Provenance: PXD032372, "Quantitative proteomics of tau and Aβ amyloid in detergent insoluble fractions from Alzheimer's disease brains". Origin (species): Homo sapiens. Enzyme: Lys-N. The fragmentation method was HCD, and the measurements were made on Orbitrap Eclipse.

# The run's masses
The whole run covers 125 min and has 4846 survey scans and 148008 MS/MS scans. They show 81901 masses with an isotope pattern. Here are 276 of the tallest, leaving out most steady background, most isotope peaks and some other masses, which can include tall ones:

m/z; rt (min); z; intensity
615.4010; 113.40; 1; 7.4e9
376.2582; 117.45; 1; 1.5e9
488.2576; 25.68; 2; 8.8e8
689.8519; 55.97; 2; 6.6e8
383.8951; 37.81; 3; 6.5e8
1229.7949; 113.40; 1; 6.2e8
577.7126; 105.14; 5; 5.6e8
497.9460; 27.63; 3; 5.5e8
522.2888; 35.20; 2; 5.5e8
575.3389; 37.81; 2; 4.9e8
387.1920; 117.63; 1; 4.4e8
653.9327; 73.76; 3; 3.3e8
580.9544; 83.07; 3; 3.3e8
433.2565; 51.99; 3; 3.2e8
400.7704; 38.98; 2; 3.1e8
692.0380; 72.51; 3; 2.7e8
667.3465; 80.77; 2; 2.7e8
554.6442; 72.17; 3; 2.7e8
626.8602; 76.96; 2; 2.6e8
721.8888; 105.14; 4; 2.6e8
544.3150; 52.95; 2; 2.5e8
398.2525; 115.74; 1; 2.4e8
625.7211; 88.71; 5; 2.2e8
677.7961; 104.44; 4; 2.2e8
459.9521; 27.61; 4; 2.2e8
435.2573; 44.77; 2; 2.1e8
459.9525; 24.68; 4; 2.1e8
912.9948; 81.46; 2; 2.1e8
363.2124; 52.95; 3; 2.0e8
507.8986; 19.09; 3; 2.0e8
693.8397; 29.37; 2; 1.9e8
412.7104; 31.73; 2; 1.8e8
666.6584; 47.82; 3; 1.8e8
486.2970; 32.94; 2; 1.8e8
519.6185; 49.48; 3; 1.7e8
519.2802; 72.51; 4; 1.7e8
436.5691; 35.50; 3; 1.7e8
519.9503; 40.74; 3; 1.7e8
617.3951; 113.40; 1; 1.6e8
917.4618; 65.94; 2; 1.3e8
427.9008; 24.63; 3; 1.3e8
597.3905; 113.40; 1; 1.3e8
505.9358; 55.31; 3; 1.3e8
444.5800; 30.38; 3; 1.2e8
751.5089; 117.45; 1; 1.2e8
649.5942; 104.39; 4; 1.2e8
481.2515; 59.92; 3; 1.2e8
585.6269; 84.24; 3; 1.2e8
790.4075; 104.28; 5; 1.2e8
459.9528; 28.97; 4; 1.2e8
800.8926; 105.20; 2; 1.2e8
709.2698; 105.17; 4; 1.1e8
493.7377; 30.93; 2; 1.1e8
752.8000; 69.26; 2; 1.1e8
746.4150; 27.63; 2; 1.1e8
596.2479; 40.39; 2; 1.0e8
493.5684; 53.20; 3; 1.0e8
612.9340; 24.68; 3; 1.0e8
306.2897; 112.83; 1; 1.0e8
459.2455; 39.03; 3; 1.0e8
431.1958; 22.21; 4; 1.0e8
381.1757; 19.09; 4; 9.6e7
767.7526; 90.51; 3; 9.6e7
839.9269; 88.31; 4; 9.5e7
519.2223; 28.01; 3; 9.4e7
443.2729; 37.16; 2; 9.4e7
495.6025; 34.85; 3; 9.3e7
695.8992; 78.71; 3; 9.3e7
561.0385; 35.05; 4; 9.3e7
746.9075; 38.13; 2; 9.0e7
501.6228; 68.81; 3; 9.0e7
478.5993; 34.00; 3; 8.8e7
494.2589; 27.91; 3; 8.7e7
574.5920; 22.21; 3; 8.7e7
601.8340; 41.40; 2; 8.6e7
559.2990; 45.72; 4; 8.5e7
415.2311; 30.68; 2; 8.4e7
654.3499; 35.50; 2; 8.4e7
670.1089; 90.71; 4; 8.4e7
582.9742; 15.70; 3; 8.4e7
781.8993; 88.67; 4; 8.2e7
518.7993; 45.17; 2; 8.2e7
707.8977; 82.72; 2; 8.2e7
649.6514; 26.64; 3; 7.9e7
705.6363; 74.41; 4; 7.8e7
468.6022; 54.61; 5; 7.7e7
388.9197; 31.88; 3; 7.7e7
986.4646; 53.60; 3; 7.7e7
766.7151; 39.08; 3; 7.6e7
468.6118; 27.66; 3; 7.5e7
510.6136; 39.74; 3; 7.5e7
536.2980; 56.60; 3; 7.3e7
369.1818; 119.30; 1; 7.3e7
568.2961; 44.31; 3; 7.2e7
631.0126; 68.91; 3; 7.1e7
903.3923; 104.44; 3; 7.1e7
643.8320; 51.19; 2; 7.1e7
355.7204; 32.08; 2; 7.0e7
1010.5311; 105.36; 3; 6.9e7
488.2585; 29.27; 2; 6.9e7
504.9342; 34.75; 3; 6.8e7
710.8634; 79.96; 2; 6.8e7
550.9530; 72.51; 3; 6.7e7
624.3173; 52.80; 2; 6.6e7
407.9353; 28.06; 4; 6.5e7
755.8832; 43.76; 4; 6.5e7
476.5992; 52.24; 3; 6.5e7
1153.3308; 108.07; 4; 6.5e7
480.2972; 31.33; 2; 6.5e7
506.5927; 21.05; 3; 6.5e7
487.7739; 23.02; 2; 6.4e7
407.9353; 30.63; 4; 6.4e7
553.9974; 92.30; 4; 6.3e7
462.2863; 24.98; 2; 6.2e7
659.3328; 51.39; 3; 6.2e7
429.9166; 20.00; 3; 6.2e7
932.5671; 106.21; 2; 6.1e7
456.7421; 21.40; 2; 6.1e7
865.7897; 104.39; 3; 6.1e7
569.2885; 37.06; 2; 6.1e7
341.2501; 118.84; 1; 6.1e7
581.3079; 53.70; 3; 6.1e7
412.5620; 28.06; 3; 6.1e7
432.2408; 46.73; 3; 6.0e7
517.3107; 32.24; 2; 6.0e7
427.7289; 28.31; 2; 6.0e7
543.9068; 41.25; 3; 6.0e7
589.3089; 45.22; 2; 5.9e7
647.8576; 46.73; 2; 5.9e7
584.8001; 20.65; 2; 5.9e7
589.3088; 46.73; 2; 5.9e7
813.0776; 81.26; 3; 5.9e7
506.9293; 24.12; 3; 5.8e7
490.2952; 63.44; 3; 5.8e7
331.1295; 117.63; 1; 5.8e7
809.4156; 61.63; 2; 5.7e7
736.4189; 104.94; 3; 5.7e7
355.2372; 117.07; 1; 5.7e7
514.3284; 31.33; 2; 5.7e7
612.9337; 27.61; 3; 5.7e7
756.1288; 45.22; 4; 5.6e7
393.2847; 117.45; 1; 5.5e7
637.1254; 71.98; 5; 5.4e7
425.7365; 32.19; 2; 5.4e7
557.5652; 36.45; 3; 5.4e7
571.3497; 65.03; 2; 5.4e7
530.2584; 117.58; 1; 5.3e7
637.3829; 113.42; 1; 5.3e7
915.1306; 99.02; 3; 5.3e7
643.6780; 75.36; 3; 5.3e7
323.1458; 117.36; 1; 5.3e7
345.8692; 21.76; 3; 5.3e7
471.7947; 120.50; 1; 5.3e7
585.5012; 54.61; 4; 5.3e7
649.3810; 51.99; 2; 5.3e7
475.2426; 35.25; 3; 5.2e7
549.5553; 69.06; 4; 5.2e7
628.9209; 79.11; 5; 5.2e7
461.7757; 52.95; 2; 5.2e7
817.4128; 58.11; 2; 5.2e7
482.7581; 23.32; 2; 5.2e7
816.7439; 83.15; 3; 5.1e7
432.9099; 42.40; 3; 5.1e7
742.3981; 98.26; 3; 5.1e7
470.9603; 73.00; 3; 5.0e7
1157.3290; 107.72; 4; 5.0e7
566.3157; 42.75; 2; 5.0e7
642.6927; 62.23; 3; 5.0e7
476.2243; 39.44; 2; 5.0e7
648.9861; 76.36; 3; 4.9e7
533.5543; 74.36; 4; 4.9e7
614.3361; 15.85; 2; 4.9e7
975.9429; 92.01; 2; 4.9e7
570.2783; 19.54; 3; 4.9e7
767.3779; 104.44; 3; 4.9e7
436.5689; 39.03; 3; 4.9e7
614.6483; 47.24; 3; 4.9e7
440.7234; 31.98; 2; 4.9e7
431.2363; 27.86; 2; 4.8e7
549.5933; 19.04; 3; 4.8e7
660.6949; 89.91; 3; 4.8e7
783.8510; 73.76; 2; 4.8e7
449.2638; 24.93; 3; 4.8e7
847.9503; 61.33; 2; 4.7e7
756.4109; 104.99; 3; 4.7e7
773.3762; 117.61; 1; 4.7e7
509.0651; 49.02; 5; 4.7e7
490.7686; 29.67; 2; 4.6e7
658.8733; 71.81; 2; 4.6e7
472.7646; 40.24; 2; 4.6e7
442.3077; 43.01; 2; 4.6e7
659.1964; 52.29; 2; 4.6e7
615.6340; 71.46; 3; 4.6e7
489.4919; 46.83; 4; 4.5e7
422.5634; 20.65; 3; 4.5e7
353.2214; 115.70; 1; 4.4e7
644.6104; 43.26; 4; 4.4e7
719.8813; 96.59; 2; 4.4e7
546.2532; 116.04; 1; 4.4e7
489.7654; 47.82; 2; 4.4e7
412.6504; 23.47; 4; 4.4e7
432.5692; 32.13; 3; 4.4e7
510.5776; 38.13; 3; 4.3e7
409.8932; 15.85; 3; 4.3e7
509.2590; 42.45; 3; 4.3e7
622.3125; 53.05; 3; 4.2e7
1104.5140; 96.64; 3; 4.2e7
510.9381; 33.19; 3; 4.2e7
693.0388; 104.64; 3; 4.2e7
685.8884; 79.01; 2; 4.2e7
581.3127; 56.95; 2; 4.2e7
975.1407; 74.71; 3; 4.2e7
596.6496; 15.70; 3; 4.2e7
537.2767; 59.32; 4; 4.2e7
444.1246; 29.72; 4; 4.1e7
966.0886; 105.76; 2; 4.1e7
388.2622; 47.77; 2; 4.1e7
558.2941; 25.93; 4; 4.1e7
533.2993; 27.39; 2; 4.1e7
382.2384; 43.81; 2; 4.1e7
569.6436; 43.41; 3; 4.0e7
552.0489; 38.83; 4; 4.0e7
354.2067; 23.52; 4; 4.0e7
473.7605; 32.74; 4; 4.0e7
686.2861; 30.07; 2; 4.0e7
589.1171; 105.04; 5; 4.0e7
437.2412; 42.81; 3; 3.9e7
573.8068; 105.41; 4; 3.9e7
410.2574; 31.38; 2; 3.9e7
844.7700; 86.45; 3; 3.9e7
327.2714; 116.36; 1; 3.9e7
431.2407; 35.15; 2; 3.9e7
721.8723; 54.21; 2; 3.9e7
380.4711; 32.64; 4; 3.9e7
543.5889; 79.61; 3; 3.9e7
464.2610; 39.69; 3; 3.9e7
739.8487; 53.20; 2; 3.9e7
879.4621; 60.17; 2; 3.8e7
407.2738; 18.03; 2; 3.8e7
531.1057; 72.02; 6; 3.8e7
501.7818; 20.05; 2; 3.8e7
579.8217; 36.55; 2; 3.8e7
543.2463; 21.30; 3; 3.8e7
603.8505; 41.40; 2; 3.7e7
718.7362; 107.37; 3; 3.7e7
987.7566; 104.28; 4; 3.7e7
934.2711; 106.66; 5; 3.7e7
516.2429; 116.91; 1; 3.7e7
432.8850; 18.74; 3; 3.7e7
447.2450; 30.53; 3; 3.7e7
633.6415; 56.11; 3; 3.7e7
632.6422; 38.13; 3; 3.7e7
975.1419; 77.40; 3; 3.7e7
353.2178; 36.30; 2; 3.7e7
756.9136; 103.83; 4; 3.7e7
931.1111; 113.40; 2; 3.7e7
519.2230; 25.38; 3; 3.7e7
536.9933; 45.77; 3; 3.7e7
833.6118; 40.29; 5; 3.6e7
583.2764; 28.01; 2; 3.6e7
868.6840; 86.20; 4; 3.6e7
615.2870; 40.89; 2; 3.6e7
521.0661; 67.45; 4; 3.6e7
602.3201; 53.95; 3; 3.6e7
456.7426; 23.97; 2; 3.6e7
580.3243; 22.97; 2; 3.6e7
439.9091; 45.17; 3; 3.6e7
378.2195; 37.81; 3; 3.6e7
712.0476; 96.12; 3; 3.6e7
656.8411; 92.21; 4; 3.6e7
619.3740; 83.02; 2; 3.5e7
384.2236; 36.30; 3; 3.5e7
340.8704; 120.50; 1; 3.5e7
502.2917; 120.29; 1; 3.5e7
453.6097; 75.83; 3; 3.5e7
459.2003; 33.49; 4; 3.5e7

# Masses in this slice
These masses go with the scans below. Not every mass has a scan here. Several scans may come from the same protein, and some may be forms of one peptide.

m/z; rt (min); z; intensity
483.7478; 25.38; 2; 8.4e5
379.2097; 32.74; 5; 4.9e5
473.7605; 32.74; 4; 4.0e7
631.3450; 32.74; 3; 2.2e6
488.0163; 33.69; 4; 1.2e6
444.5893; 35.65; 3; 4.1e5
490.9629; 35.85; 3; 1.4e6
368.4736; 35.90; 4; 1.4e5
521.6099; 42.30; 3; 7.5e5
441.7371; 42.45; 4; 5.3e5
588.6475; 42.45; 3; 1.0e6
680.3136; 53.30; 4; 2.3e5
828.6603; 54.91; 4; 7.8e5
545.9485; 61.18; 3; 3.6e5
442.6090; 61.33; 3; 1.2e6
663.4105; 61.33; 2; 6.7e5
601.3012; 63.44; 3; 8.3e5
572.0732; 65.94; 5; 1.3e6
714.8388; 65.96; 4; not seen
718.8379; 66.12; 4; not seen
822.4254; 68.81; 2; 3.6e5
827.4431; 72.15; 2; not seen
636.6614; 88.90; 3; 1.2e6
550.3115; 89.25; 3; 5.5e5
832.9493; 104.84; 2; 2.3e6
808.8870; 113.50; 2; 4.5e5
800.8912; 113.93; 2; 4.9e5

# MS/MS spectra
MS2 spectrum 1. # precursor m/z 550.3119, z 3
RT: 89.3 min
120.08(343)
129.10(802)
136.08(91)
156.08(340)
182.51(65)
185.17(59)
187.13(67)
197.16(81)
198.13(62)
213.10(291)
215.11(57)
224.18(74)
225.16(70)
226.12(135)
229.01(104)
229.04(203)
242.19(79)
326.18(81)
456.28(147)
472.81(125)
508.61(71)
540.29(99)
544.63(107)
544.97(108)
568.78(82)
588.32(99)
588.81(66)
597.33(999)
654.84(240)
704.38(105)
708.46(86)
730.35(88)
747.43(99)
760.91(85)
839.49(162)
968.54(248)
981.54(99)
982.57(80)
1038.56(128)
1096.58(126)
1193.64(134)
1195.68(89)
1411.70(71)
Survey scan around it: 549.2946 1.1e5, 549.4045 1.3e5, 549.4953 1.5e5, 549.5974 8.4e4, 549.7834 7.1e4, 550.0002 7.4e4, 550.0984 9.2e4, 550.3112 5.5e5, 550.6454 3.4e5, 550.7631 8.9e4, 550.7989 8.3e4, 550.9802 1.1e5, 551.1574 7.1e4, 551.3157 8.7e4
Possible identities:
* KLVDPQEMLRLLGH (prob. 99%)
Interpreted peaks:
ion	m/z
y1	156.08
y2	213.10
y3	326.18
y6	708.46
y7	839.49
y8	968.54
y9	1096.58
y10	1193.64
y10^2	597.33
y11^2	654.84
y12^2	704.38
y13^2	760.91
b2	242.19
b4	456.28
b13^2	747.43
y9-NH3^2	540.29
y10-H2O^2	588.32
y10-NH3^2	588.81
b2-H2O	224.18
b2-NH3	225.16
p-NH3^3	544.63
internal PQ	226.12

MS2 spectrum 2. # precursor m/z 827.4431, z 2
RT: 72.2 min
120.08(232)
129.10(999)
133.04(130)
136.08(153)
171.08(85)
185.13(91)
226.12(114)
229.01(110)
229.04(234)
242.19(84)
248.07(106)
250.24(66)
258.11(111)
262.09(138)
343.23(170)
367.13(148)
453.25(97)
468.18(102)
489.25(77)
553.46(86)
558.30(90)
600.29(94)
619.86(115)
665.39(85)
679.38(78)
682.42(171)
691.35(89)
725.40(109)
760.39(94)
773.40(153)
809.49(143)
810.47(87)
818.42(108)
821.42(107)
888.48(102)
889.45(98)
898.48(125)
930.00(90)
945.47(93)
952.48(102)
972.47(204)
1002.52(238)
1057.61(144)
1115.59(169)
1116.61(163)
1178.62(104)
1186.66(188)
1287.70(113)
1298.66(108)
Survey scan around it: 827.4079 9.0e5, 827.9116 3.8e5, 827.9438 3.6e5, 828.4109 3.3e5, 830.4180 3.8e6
Possible identities:
* KLNNLVLFDKATYD (prob. 90%)
Interpreted peaks:
ion	m/z
y8	972.47
y11	1298.66
b2	242.19
b6	682.42
b9	1057.61
b4-NH3	453.25
b6-NH3	665.39
F immonium	120.08
Y immonium	136.08
Probably mixed in: KLTPGEVYNLATC[Carbamidomethyl]ST [z=2] - b3 343.23, y3 367.13, y4 468.18, b8 888.48, b9 1002.52, b12 1287.70

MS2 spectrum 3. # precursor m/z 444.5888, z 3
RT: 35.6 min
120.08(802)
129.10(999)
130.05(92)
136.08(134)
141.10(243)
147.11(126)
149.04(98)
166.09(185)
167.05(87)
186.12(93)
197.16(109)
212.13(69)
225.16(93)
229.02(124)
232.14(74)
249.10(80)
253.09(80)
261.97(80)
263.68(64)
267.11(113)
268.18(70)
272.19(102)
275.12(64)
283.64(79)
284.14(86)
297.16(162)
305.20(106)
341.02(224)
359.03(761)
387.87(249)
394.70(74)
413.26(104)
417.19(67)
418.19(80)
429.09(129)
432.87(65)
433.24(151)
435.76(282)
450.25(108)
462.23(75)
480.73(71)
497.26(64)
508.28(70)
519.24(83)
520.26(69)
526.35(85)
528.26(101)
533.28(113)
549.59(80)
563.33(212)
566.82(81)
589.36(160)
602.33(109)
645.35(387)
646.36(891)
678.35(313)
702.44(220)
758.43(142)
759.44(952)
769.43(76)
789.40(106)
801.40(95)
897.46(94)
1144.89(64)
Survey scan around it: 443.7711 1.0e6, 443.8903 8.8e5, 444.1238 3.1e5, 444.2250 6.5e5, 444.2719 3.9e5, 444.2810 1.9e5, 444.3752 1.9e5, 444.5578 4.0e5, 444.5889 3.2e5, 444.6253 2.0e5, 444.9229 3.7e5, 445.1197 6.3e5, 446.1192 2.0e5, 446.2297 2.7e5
Possible identities:
* KRIAGQDLRAGF (prob. 99%)
Interpreted peaks:
ion	m/z
y1	166.09
y4	450.25
y5	563.33
y6	678.35
y11^2	602.33
b5	526.35
b5^2	263.68
b7	769.43
y7-NH3	789.40
y7-H2O^2	394.70
b2-NH3	268.18
F immonium	120.08

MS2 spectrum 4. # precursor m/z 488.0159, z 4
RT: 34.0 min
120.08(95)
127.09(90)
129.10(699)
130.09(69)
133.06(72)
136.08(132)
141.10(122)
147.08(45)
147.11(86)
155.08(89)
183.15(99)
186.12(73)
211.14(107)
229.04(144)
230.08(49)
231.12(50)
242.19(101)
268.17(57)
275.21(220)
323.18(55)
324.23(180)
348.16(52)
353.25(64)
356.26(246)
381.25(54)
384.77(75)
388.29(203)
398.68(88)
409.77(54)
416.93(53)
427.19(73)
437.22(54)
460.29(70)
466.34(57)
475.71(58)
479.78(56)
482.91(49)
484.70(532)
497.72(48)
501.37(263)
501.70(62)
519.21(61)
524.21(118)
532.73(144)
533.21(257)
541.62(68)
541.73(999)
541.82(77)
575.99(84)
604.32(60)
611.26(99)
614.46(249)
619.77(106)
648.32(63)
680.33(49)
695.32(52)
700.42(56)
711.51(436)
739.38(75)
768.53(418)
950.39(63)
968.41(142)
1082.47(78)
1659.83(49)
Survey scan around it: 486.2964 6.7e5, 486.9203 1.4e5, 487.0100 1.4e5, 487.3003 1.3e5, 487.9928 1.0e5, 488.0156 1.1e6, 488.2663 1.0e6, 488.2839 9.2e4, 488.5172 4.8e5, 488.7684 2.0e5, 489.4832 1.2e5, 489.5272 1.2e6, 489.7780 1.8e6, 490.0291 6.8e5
Possible identities:
* [Carbamidomethyl]-KHNEETGDNVGPLIIKK (prob. 80%)
* K[Carbamidomethyl]HNEETGDNVGPLIIKK (prob. 5%)
The doubt is over which residue is modified.
Interpreted peaks for the leading candidate:
ion	m/z
y1	147.11
y2	275.21
y3	388.29
y4	501.37
y5	614.46
y6	711.51
y6^2	356.26
y7	768.53
y7^2	384.77
b1	186.12
b2	323.18
b3	437.22
b5	695.32
b5^2	348.16
b6^2	398.68
b7^2	427.19
b8	968.41
b8^2	484.70
b9^2	541.73
b11^2	619.77
y1-H2O	129.10
y1-NH3	130.09
b8-H2O	950.39
b8-H2O^2	475.71
b9-H2O^2	532.73
b9-NH3^2	533.21
b11-NH3^2	611.26
internal GP-CO	127.09
internal GP	155.08
internal PL-CO	183.15
internal PL	211.14
internal DN	230.08
internal IK	242.19
internal GPL	268.17
internal PLI	324.23
internal GPLI	381.25

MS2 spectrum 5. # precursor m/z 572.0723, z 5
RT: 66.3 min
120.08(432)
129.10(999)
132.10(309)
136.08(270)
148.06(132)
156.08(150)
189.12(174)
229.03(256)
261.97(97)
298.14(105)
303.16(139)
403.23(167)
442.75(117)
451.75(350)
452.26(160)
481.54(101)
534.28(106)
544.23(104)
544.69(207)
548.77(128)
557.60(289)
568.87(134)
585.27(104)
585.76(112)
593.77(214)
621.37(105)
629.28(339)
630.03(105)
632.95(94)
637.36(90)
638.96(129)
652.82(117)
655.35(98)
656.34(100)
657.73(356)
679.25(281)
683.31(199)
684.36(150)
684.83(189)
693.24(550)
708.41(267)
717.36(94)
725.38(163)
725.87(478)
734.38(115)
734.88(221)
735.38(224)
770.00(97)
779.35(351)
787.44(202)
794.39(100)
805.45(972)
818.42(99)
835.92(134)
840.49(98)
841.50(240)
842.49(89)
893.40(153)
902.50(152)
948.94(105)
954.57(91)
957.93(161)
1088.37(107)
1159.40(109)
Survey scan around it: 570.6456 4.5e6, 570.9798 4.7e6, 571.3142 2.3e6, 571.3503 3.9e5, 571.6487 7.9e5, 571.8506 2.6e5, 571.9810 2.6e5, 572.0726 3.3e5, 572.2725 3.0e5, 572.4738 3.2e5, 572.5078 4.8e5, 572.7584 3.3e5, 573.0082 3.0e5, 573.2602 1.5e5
Possible identities:
* KIVHAFDMEDLGDKAVYC[Carbamidomethyl]RC[Carbamidomethyl]WRS (prob. 90%)
Interpreted peaks:
ion	m/z
y7^2	544.23
y9^2	629.28
y12^2	779.35
y13^3	557.60
y14^2	893.40
y15^2	957.93
y15^3	638.96
y18^3	770.00
b10^2	593.77
b15^2	835.92
y10-NH3^2	684.83
y15-H2O^2	948.94
b10-NH3^2	585.27
F immonium	120.08
Y immonium	136.08

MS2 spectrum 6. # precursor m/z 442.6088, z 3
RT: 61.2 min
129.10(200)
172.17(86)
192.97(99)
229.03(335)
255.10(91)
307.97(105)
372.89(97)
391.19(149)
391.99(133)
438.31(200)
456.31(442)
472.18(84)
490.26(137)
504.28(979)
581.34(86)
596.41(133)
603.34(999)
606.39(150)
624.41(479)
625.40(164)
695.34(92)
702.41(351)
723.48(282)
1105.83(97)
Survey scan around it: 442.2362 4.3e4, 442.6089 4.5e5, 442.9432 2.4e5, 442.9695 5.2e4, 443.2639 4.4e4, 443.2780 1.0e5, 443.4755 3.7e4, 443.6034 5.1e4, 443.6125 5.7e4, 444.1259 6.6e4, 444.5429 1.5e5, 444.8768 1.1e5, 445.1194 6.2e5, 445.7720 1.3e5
Possible identities:
* KLITPAVVSERL (prob. 90%)
Interpreted peaks:
ion	m/z
y4	504.28
y5	603.34
y6	702.41
b4	456.31
b6	624.41
b7	723.48
b4-H2O	438.31
b6-H2O	606.39

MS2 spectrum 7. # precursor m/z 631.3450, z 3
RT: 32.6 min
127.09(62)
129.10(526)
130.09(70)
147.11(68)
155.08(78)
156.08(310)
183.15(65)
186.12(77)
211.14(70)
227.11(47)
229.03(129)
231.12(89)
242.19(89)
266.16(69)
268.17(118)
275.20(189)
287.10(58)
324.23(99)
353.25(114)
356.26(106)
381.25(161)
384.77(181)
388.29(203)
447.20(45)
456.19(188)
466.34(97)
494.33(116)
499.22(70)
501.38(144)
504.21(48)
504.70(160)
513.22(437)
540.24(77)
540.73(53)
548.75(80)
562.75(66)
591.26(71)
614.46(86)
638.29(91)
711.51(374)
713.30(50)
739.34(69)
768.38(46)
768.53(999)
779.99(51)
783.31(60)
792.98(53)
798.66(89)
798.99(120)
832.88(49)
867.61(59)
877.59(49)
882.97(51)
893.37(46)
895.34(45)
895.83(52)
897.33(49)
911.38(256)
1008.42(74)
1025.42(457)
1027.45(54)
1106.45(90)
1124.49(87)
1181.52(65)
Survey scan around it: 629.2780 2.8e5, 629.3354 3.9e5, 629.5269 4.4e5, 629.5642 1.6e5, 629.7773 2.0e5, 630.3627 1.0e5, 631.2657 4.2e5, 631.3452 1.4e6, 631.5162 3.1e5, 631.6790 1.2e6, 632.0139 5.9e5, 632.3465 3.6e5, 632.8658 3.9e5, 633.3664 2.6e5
Possible identities:
* KHNEETGDNVGPLIIKK (prob. 99%)
Interpreted peaks:
ion	m/z
y1	147.11
y2	275.20
y3	388.29
y4	501.38
y5	614.46
y6	711.51
y6^2	356.26
y7	768.53
y7^2	384.77
b2	266.16
b5	638.29
b6	739.34
b8	911.38
b8^2	456.19
b9	1025.42
b9^2	513.22
b10	1124.49
b10^2	562.75
b11	1181.52
b11^2	591.26
y1-H2O	129.10
y1-NH3	130.09
b8-H2O	893.37
b8-H2O^2	447.20
b9-H2O^2	504.21
b9-NH3^2	504.70
internal GP-CO	127.09
internal GP	155.08
internal PL-CO	183.15
internal PL	211.14
internal IK	242.19
internal GPL	268.17
internal GDN	287.10
internal PLI	324.23
internal GPLI	381.25

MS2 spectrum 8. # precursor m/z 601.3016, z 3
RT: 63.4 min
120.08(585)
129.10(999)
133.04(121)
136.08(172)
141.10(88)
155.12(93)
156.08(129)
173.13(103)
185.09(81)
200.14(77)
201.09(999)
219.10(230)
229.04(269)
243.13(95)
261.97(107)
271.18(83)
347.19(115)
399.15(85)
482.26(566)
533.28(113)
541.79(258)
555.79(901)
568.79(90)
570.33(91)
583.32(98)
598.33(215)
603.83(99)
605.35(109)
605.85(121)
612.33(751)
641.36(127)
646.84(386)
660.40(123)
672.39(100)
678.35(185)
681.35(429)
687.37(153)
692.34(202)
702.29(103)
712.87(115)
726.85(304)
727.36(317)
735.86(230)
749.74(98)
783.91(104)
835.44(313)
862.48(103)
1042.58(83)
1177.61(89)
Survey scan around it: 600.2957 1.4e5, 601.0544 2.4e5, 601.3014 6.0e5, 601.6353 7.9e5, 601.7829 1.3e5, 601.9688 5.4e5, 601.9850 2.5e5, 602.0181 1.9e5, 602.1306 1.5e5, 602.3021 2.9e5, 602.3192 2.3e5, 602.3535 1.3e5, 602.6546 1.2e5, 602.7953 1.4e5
Possible identities:
* KAALQEGHQFLC[Carbamidomethyl]SIEA (prob. 99%)
Interpreted peaks:
ion	m/z
y2	219.10
b2	200.14
b3	271.18
b6	641.36
b8	835.44
b9^2	482.26
b10^2	555.79
b11^2	612.33
b12^2	692.34
b13^2	735.86
y2-H2O	201.09
b7-NH3	681.35
b13-H2O^2	726.85
internal IE	243.13
F immonium	120.08
C(cam) immonium	133.04
b13-H2O^2 M+1	727.36

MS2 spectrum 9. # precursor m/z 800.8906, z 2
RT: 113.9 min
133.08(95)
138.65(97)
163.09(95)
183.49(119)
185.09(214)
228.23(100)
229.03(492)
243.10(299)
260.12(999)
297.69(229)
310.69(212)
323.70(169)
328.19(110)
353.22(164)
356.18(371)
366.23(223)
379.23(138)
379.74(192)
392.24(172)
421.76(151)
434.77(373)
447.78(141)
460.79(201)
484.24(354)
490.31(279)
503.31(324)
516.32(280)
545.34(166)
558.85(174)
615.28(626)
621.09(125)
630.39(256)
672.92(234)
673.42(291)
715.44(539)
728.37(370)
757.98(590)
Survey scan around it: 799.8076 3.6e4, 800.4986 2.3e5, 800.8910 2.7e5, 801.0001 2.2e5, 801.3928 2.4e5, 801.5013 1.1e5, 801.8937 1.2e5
Possible identities:
* [Acetyl]-AELQMLLEEEIPSG (prob. 90%)
Interpreted peaks:
ion	m/z
y3	260.12
b2	243.10
b3	356.18
b4	484.24
b5	615.28
b6	728.37
a3	328.19

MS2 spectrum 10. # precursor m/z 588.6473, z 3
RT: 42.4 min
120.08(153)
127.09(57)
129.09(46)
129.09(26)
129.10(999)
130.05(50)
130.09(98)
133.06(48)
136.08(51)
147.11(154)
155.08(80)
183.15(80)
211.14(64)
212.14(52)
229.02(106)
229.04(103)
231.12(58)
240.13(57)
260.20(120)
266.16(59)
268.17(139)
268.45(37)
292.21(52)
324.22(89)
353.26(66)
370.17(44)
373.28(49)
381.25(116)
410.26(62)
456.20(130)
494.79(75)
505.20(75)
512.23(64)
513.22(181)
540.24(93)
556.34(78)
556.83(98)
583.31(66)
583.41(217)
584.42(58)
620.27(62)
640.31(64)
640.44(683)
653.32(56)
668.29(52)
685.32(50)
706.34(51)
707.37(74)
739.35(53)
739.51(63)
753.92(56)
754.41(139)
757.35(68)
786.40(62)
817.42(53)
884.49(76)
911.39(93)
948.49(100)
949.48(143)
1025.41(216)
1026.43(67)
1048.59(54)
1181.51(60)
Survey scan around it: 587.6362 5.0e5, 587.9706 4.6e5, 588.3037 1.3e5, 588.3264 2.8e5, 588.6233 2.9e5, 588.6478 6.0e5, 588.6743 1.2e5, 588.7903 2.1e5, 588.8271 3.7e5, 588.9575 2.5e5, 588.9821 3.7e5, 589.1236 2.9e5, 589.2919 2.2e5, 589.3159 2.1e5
Against scan 7, the neutral mass is about 128.09 Da lighter. Recurring here: that scan's b2, b6, b8, b8^2, b9, b9^2, b11 and y1. Moved by the same mass, divided by the ion's charge: scan 7's y3 to 260.20 (y2 here), y4 to 373.28 (y3 here), y6 to 583.41 (y5 here), y6^2 to 292.21 (y5^2 here), y7 to 640.44 (y6 here).
Possible identities:
* KHNEETGDNVGPLIIK (prob. 99%)
Interpreted peaks:
ion	m/z
y1	147.11
y2	260.20
y3	373.28
y5	583.41
y5^2	292.21
y6	640.44
y7	739.51
b2	266.16
b6	739.35
b6^2	370.17
b8	911.39
b8^2	456.20
b9	1025.41
b9^2	513.22
b11	1181.51
y1-H2O	129.10
y1-NH3	130.09
b5-H2O	620.27
internal GPL	268.17
internal GPLI	381.25

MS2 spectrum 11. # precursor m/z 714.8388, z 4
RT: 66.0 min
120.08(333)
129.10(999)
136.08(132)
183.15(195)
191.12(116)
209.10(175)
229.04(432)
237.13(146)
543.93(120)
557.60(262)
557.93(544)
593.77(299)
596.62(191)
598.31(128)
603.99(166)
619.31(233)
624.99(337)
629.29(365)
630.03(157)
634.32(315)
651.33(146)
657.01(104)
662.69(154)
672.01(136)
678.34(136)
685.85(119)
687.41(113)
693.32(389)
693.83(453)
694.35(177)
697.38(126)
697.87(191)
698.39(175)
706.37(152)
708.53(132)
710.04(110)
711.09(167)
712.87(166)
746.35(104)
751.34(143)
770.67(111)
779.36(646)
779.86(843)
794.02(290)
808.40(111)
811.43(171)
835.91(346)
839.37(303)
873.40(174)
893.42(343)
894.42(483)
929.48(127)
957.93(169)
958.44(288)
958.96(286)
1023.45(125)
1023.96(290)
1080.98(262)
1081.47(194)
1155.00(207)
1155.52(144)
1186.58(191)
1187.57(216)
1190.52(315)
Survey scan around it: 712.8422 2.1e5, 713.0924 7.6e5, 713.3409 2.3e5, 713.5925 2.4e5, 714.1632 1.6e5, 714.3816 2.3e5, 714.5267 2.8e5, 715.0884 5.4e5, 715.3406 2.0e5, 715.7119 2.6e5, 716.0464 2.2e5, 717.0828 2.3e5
Same neutral mass as scan 5, at another charge and at about the same time. The peaks in common include scan 5's b10^2, b15^2, y9^2, y12^2, y13^3, y14^2 and y15^2.
Possible identities:
* KIVHAFDMEDLGDKAVYC[Carbamidomethyl]RC[Carbamidomethyl]WRS (prob. 90%)
Interpreted peaks:
ion	m/z
y9^2	629.29
y10^2	693.32
y12^2	779.36
y13^3	557.60
y14^2	893.42
y15^2	957.93
y16^2	1023.45
y17^2	1080.98
y20^3	839.37
b7	811.43
b10	1186.58
b10^2	593.77
b15^2	835.91
y5-H2O	746.35
F immonium	120.08
Y immonium	136.08
y10^2 M+1	693.83
y12^2 M+1	779.86
b10 M+1	1187.57

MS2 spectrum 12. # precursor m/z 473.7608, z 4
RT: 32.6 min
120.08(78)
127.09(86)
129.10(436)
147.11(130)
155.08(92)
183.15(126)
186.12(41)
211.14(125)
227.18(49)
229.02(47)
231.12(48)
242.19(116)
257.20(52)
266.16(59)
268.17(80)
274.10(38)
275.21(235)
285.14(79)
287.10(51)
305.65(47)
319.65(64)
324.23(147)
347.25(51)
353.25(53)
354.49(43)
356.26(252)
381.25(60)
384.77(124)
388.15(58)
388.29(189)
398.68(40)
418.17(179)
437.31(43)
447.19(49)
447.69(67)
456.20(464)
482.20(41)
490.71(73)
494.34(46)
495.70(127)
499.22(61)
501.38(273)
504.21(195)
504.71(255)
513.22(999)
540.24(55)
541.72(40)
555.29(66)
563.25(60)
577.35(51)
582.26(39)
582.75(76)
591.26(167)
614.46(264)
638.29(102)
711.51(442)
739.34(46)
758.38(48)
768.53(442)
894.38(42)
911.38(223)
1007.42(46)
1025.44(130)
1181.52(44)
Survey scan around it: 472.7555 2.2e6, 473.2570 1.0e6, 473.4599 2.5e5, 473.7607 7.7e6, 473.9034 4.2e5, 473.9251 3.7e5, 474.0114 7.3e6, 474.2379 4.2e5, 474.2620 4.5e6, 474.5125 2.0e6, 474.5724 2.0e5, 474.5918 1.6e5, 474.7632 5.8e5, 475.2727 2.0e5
Same neutral mass as scan 7, in a different charge state and at about the same time. The peaks in common include that scan's y2, y3, y4, y5, y6, y6^2, y7 and y7^2.
Possible identities:
* KHNEETGDNVGPLIIKK (prob. 99%)
Interpreted peaks:
ion	m/z
y1	147.11
y2	275.21
y3	388.29
y4	501.38
y5	614.46
y6	711.51
y6^2	356.26
y7	768.53
y7^2	384.77
y11^2	577.35
b2	266.16
b5	638.29
b5^2	319.65
b6	739.34
b7^2	398.68
b8	911.38
b8^2	456.20
b9^2	513.22
b11	1181.52
b11^2	591.26
y1-H2O	129.10
y2-H2O	257.20
b8-H2O^2	447.19
b8-NH3^2	447.69
b9-H2O	1007.42
b9-H2O^2	504.21
b9-NH3^2	504.71
b11-H2O^2	582.26
b11-NH3^2	582.75
internal GP-CO	127.09
internal GP	155.08
internal PL-CO	183.15
internal PL	211.14
internal LI	227.18
internal IK	242.19
internal GPL	268.17
internal TGD	274.10
internal GDN	287.10
internal PLI	324.23
internal GPLI	381.25
internal TGDN	388.15
internal PLII	437.31

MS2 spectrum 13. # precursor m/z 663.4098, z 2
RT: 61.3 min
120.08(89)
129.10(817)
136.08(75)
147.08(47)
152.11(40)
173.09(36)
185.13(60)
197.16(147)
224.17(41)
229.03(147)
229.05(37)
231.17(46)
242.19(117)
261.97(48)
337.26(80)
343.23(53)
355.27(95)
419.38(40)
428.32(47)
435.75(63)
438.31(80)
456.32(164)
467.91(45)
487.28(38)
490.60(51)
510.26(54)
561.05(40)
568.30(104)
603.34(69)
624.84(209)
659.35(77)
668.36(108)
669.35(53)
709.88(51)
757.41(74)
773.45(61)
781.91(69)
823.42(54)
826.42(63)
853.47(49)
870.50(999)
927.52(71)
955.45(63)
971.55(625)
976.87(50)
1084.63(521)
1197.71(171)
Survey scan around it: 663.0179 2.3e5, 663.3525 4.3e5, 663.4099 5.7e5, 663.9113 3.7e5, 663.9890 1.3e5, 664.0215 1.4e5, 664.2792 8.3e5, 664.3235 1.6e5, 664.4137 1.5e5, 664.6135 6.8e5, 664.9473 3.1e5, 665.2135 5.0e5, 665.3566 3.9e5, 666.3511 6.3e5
Possible identities:
* KLITPAVVSERL (prob. 95%)
Interpreted peaks:
ion	m/z
y5	603.34
y7	773.45
y8	870.50
y8^2	435.75
y9	971.55
y10	1084.63
y11	1197.71
b2	242.19
b3	355.27
b4	456.32
y8-NH3	853.47
b2-H2O	224.17
b3-H2O	337.26
b4-H2O	438.31
a4	428.32

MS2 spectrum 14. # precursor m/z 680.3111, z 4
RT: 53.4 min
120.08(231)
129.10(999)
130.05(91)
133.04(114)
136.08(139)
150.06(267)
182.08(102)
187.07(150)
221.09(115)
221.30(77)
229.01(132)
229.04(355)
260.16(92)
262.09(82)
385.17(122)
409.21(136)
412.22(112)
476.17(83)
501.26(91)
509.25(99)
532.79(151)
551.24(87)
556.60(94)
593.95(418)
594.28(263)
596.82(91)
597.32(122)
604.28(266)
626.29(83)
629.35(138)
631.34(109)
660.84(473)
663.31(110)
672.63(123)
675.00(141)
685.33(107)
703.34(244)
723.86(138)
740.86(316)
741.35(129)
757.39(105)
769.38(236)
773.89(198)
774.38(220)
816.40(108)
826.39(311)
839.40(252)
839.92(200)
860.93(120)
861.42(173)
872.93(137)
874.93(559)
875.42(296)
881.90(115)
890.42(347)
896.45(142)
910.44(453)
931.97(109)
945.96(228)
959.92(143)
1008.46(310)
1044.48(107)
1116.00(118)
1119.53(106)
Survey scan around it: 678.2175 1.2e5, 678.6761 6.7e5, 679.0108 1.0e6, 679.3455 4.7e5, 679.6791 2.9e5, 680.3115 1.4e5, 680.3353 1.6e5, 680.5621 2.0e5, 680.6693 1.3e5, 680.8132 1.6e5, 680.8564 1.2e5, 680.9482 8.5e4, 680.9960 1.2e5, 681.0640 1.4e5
Possible identities:
* KC[Carbamidomethyl]TVDVPEDLREAC[Carbamidomethyl]ANENAHKDF (prob. 60%)
Interpreted peaks:
ion	m/z
y3	409.21
y16^2	959.92
y17^2	1008.46
y17^3	672.63
b5	604.28
b6	703.34
b9	1044.48
b6-H2O	685.33
F immonium	120.08
C(cam) immonium	133.04

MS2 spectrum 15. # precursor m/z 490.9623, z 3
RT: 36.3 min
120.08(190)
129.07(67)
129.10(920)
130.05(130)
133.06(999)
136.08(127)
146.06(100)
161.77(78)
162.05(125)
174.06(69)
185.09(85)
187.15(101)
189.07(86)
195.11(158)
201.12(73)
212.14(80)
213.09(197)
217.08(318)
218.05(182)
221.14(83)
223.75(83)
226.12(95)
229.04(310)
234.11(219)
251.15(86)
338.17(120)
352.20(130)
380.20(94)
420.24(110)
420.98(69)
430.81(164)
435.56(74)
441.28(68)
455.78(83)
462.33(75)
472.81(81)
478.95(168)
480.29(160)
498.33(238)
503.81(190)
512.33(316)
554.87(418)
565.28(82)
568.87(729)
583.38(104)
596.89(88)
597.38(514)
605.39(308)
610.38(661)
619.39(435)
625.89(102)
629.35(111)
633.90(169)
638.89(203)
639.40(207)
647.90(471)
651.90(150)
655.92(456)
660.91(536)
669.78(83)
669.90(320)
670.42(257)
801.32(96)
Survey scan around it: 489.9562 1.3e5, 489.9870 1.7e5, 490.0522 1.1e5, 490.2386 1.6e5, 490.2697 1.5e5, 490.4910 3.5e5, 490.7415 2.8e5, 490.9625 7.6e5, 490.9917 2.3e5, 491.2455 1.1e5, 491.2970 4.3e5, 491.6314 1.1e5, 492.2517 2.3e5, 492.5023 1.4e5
Possible identities:
* KVARREIGILTTN (prob. 90%)
Interpreted peaks:
ion	m/z
y1	133.06
y2	234.11
b8^2	455.78
b9^2	512.33
b10^2	568.87
b11^2	619.39
y2-NH3	217.08
b9-NH3^2	503.81
b11-H2O^2	610.38
b12-H2O^2	660.91

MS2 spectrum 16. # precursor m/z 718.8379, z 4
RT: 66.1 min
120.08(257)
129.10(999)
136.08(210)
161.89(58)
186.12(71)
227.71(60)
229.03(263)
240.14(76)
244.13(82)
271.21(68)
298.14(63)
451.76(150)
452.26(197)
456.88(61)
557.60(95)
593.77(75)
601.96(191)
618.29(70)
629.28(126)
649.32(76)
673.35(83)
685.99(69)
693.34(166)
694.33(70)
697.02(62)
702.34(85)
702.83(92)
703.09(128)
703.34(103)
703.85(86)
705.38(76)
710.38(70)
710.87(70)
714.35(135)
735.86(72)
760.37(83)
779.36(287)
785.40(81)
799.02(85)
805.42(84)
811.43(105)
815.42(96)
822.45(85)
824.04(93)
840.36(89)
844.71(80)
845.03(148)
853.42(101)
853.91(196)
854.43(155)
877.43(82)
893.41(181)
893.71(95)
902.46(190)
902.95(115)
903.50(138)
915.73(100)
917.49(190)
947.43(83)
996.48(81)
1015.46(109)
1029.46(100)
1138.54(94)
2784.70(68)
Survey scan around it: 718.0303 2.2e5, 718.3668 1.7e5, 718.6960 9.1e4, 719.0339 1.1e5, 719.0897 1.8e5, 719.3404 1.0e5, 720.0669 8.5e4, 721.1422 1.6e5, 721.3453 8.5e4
Compared with scan 11, the neutral mass is about 16.00 Da heavier. The peaks in common include scan 11's b7, y9^2, y10^2, y12^2, y13^3 and y14^2. Moved by the same mass, divided by the ion's charge: that scan's y20^3 to 844.71.
Possible identities:
* KIVHAFDM[Oxidation]EDLGDKAVYC[Carbamidomethyl]RC[Carbamidomethyl]WRS (prob. 90%)
Interpreted peaks:
ion	m/z
y8^2	593.77
y9^2	629.28
y10^2	693.34
y12^2	779.36
y13^3	557.60
y14^2	893.41
y19^3	799.02
y20^3	844.71
b7	811.43
b11-H2O^2	649.32
F immonium	120.08
Y immonium	136.08

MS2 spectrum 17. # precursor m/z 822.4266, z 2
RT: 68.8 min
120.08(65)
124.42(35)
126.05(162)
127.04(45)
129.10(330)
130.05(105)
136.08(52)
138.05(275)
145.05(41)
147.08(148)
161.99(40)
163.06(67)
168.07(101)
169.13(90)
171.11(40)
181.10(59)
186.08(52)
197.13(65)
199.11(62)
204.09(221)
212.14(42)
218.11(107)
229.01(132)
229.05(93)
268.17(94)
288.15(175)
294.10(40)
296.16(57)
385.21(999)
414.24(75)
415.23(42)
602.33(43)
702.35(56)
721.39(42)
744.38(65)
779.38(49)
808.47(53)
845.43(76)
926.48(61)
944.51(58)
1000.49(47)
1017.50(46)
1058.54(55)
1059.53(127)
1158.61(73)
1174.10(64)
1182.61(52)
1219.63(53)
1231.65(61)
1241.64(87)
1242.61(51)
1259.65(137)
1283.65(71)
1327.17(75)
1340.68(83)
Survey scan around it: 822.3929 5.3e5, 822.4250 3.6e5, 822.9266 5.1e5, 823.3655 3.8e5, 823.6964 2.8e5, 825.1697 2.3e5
Possible identities:
* KADAASSLTVDVTPPTA (prob. 90%)
Interpreted peaks:
ion	m/z
y3	288.15
y4	385.21
b8	744.38
b9	845.43
b10	944.51
b11	1059.53
b12	1158.61
b13	1259.65
b10-H2O	926.48
b13-H2O	1241.64
b13-NH3	1242.61
a13	1231.65
internal TPP	296.16

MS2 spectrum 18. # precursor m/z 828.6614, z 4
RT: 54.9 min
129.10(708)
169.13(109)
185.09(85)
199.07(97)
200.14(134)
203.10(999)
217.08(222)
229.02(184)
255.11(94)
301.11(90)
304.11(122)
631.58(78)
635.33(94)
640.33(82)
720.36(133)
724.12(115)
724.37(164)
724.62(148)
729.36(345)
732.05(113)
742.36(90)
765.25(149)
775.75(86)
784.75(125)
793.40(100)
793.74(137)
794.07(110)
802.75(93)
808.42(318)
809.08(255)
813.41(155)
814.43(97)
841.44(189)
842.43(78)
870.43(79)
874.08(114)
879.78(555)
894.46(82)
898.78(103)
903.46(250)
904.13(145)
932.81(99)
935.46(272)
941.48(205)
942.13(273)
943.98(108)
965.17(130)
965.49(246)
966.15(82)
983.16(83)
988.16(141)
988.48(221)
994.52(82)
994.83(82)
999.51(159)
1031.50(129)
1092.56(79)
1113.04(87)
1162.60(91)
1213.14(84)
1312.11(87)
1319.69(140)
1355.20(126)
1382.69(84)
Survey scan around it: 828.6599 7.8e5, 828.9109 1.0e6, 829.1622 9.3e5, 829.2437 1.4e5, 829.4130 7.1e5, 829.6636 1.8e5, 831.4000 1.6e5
Possible identities:
* KAPTTVEDRVGDSTPVSEKPVSAAVDANASESP (prob. 90%)
Interpreted peaks:
ion	m/z
y2	203.10
b2	200.14
b8	842.43
b12^2	635.33
b14^2	729.36
b18^2	935.46
b19^2	999.51
b21^3	732.05
b23^3	784.75
b24^3	808.42
b25^3	841.44
b26^3	879.78
b27^3	903.46
b28^3	941.48
b29^3	965.17
y2-H2O	185.09
y18-H2O^2	870.43
b14-H2O^2	720.36
a8	814.43
internal SE-H2O	199.07
internal SE	217.08
internal DAN	301.11
internal DST	304.11

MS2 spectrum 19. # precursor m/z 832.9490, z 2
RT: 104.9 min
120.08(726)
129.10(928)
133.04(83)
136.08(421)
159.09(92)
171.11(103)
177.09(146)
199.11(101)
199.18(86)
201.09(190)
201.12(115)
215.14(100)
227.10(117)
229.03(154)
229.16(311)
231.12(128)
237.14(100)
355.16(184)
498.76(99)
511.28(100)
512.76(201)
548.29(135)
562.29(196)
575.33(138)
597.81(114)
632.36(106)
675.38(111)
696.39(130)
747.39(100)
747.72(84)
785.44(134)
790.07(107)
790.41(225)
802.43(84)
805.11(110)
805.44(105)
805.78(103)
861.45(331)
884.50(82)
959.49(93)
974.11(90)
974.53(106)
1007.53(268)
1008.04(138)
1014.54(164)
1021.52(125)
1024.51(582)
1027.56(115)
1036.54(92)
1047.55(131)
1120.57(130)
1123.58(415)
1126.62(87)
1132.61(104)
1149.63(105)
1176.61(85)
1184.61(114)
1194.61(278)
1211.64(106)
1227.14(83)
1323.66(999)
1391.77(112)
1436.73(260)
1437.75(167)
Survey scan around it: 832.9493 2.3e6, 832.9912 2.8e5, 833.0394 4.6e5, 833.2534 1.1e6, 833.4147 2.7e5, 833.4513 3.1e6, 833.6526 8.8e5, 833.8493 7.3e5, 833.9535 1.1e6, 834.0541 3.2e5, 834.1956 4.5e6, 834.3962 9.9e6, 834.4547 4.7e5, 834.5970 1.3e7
Possible identities:
* KQLSAFGEYVAEILP (prob. 99%)
Interpreted peaks:
ion	m/z
y2	229.16
b6	675.38
b8	861.45
b9	1024.51
b9^2	512.76
b10	1123.58
b10^2	562.29
b11	1194.61
b11^2	597.81
b12	1323.66
b13	1436.73
b5-NH3	511.28
b11-H2O	1176.61
internal VA	171.11
internal AE	201.09
internal LS	201.12
F immonium	120.08
Y immonium	136.08

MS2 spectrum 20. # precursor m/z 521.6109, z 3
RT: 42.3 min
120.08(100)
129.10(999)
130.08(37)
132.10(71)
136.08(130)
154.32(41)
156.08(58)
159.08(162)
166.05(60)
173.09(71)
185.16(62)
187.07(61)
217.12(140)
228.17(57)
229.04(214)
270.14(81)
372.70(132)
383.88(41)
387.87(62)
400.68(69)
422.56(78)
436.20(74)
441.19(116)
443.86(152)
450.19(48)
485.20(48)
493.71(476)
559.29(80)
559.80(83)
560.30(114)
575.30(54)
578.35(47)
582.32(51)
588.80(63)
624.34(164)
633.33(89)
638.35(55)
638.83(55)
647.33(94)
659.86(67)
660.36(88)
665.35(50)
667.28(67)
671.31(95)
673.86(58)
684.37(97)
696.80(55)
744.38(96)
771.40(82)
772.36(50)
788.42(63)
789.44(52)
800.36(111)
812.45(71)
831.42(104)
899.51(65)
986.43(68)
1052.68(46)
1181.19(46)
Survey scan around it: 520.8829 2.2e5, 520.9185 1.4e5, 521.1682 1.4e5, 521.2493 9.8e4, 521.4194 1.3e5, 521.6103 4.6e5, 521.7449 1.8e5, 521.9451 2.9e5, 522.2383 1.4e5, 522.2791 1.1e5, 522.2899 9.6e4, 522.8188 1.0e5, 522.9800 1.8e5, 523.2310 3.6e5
Possible identities:
* KVGGNLDSKGYGVATP (prob. 99%)
Interpreted peaks:
ion	m/z
y2	217.12
b2	228.17
b7	684.37
b8	771.40
b11^2	560.30
b12^2	588.80
b14^2	673.86
y3-H2O	270.14
Y immonium	136.08

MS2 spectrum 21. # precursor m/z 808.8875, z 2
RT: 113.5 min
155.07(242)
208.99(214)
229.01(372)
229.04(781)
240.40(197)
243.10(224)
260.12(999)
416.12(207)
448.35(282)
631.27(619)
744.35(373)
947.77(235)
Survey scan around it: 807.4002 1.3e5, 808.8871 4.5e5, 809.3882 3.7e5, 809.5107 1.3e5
Relative to scan 9, this peptide measures about 15.99 Da heavier. Shared peaks include scan 9's b2 and y3. Moved by the same mass: that scan's b5 to 631.27, b6 to 744.35.
Possible identities:
* [Acetyl]-AELQM[Oxidation]LLEEEIPSG (prob. 90%)
Interpreted peaks:
ion	m/z
y3	260.12
b2	243.10
b5	631.27
b6	744.35

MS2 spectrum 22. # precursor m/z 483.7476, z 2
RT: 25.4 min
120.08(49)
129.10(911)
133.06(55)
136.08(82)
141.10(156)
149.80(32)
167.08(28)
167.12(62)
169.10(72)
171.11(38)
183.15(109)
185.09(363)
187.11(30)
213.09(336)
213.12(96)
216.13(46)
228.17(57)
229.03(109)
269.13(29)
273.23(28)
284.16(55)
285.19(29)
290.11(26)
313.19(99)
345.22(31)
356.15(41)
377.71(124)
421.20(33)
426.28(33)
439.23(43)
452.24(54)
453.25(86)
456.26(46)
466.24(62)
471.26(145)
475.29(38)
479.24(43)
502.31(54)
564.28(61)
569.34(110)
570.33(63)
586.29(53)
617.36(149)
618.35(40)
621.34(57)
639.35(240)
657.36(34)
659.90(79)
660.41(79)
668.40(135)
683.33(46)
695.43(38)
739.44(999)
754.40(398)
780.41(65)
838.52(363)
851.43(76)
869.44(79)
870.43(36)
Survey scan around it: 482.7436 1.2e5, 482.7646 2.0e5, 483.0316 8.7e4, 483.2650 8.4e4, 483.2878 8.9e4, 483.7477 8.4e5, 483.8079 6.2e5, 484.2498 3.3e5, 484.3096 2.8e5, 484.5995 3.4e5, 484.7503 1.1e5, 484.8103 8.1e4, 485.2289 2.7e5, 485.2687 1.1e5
Possible identities:
* PDPSKSAPAP (prob. 99%)
Interpreted peaks:
ion	m/z
y2	187.11
y3	284.16
y6	570.33
y7	657.36
y8	754.40
y8^2	377.71
y9	869.44
b2	213.09
b7	683.33
b9	851.43
y2-H2O	169.10
y7-H2O	639.35
a2	185.09
internal PSK	313.19
internal PSKSA	471.26

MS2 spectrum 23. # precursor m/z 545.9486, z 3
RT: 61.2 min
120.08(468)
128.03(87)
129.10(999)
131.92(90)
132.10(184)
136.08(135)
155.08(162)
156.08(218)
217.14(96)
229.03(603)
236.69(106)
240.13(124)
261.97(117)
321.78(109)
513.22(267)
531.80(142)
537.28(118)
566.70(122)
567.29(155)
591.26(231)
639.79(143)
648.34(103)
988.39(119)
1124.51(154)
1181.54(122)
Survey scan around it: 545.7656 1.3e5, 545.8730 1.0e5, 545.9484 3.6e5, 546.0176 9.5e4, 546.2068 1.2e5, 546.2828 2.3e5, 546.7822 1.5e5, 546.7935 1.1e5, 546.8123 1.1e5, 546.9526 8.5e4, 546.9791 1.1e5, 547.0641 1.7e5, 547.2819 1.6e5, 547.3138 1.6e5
Compared with scan 10, this peptide measures about 128.10 Da lighter. The peaks in common include scan 10's b9^2 and b11. Shifted by that mass: that scan's y2 to 132.10 (y1 here).
Possible identities:
* KHNEETGDNVGPLII (prob. 90%)
Interpreted peaks:
ion	m/z
y1	132.10
b9^2	513.22
b10	1124.51
b11	1181.54
b11^2	591.26
b12^2	639.79

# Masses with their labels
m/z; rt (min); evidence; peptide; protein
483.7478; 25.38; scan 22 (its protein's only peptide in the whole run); PDPSKSAPAP; H2BC26 (rests on one peptide)
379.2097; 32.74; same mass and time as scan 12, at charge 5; KHNEETGDNVGPLIIKK; CISD1
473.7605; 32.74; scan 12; KHNEETGDNVGPLIIKK; CISD1
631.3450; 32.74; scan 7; KHNEETGDNVGPLIIKK; CISD1
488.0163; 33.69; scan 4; [Carbamidomethyl]-KHNEETGDNVGPLIIKK (site uncertain); CISD1
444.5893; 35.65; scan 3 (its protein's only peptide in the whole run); KRIAGQDLRAGF; LRRC40 (rests on one peptide)
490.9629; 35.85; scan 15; KVARREIGILTTN; ABI1 (or a close relative)
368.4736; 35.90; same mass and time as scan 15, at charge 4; KVARREIGILTTN; ABI1 (or a close relative)
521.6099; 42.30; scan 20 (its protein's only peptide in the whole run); KVGGNLDSKGYGVATP; GRIA3 (or a close relative) (rests on one peptide)
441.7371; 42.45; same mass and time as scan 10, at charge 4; KHNEETGDNVGPLIIK; CISD1
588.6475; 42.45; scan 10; KHNEETGDNVGPLIIK; CISD1
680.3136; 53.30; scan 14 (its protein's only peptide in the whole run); KC[Carbamidomethyl]TVDVPEDLREAC[Carbamidomethyl]ANENAHKDF (uncertain); FXR1, if the peptide is right (rests on one peptide)
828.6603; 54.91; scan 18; KAPTTVEDRVGDSTPVSEKPVSAAVDANASESP; GORASP2
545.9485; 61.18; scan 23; KHNEETGDNVGPLII; CISD1
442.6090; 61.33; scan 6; KLITPAVVSERL; RPS25
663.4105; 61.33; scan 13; KLITPAVVSERL; RPS25
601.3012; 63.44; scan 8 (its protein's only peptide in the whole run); KAALQEGHQFLC[Carbamidomethyl]SIEA; NUDT2 (rests on one peptide)
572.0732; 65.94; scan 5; KIVHAFDMEDLGDKAVYC[Carbamidomethyl]RC[Carbamidomethyl]WRS; CISD1
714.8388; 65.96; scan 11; KIVHAFDMEDLGDKAVYC[Carbamidomethyl]RC[Carbamidomethyl]WRS; CISD1
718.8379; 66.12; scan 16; KIVHAFDM[Oxidation]EDLGDKAVYC[Carbamidomethyl]RC[Carbamidomethyl]WRS; CISD1
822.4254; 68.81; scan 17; KADAASSLTVDVTPPTA; GORASP2
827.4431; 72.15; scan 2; KLNNLVLFDKATYD; RPS25
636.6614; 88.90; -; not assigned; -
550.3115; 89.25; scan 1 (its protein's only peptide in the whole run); KLVDPQEMLRLLGH; FDXR (rests on one peptide)
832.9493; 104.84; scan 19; KQLSAFGEYVAEILP; NDUFS3
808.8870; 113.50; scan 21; [Acetyl]-AELQM[Oxidation]LLEEEIPSG; ABI1
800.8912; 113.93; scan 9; [Acetyl]-AELQMLLEEEIPSG; ABI1

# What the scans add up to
- Scans 2, 6 and 13: 2 peptides of Small ribosomal subunit protein eS25 (RPS25, P62851). These scans cover residues 43-56 and 66-77 of its 125 residues.
- Scans 4, 5, 7, 10, 11, 12, 16 and 23: 4 peptides of CDGSH iron-sulfur domain-containing protein 1 (CISD1, Q9NZ45). These scans cover residues 55-77 and 89-105 of its 108 residues.
- Scans 9, 15 and 21: 2 peptides of Abl interactor 1 (ABI1, Q8IZP0). These scans cover residues 2-15 and 103-115 of its 508 residues. 1 of the peptides could also come from a close relative.
- Scans 17 and 18: 2 peptides of Golgi reassembly-stacking protein 2 (GORASP2, Q9H8Y8). These scans cover residues 403-452 of its 452 residues.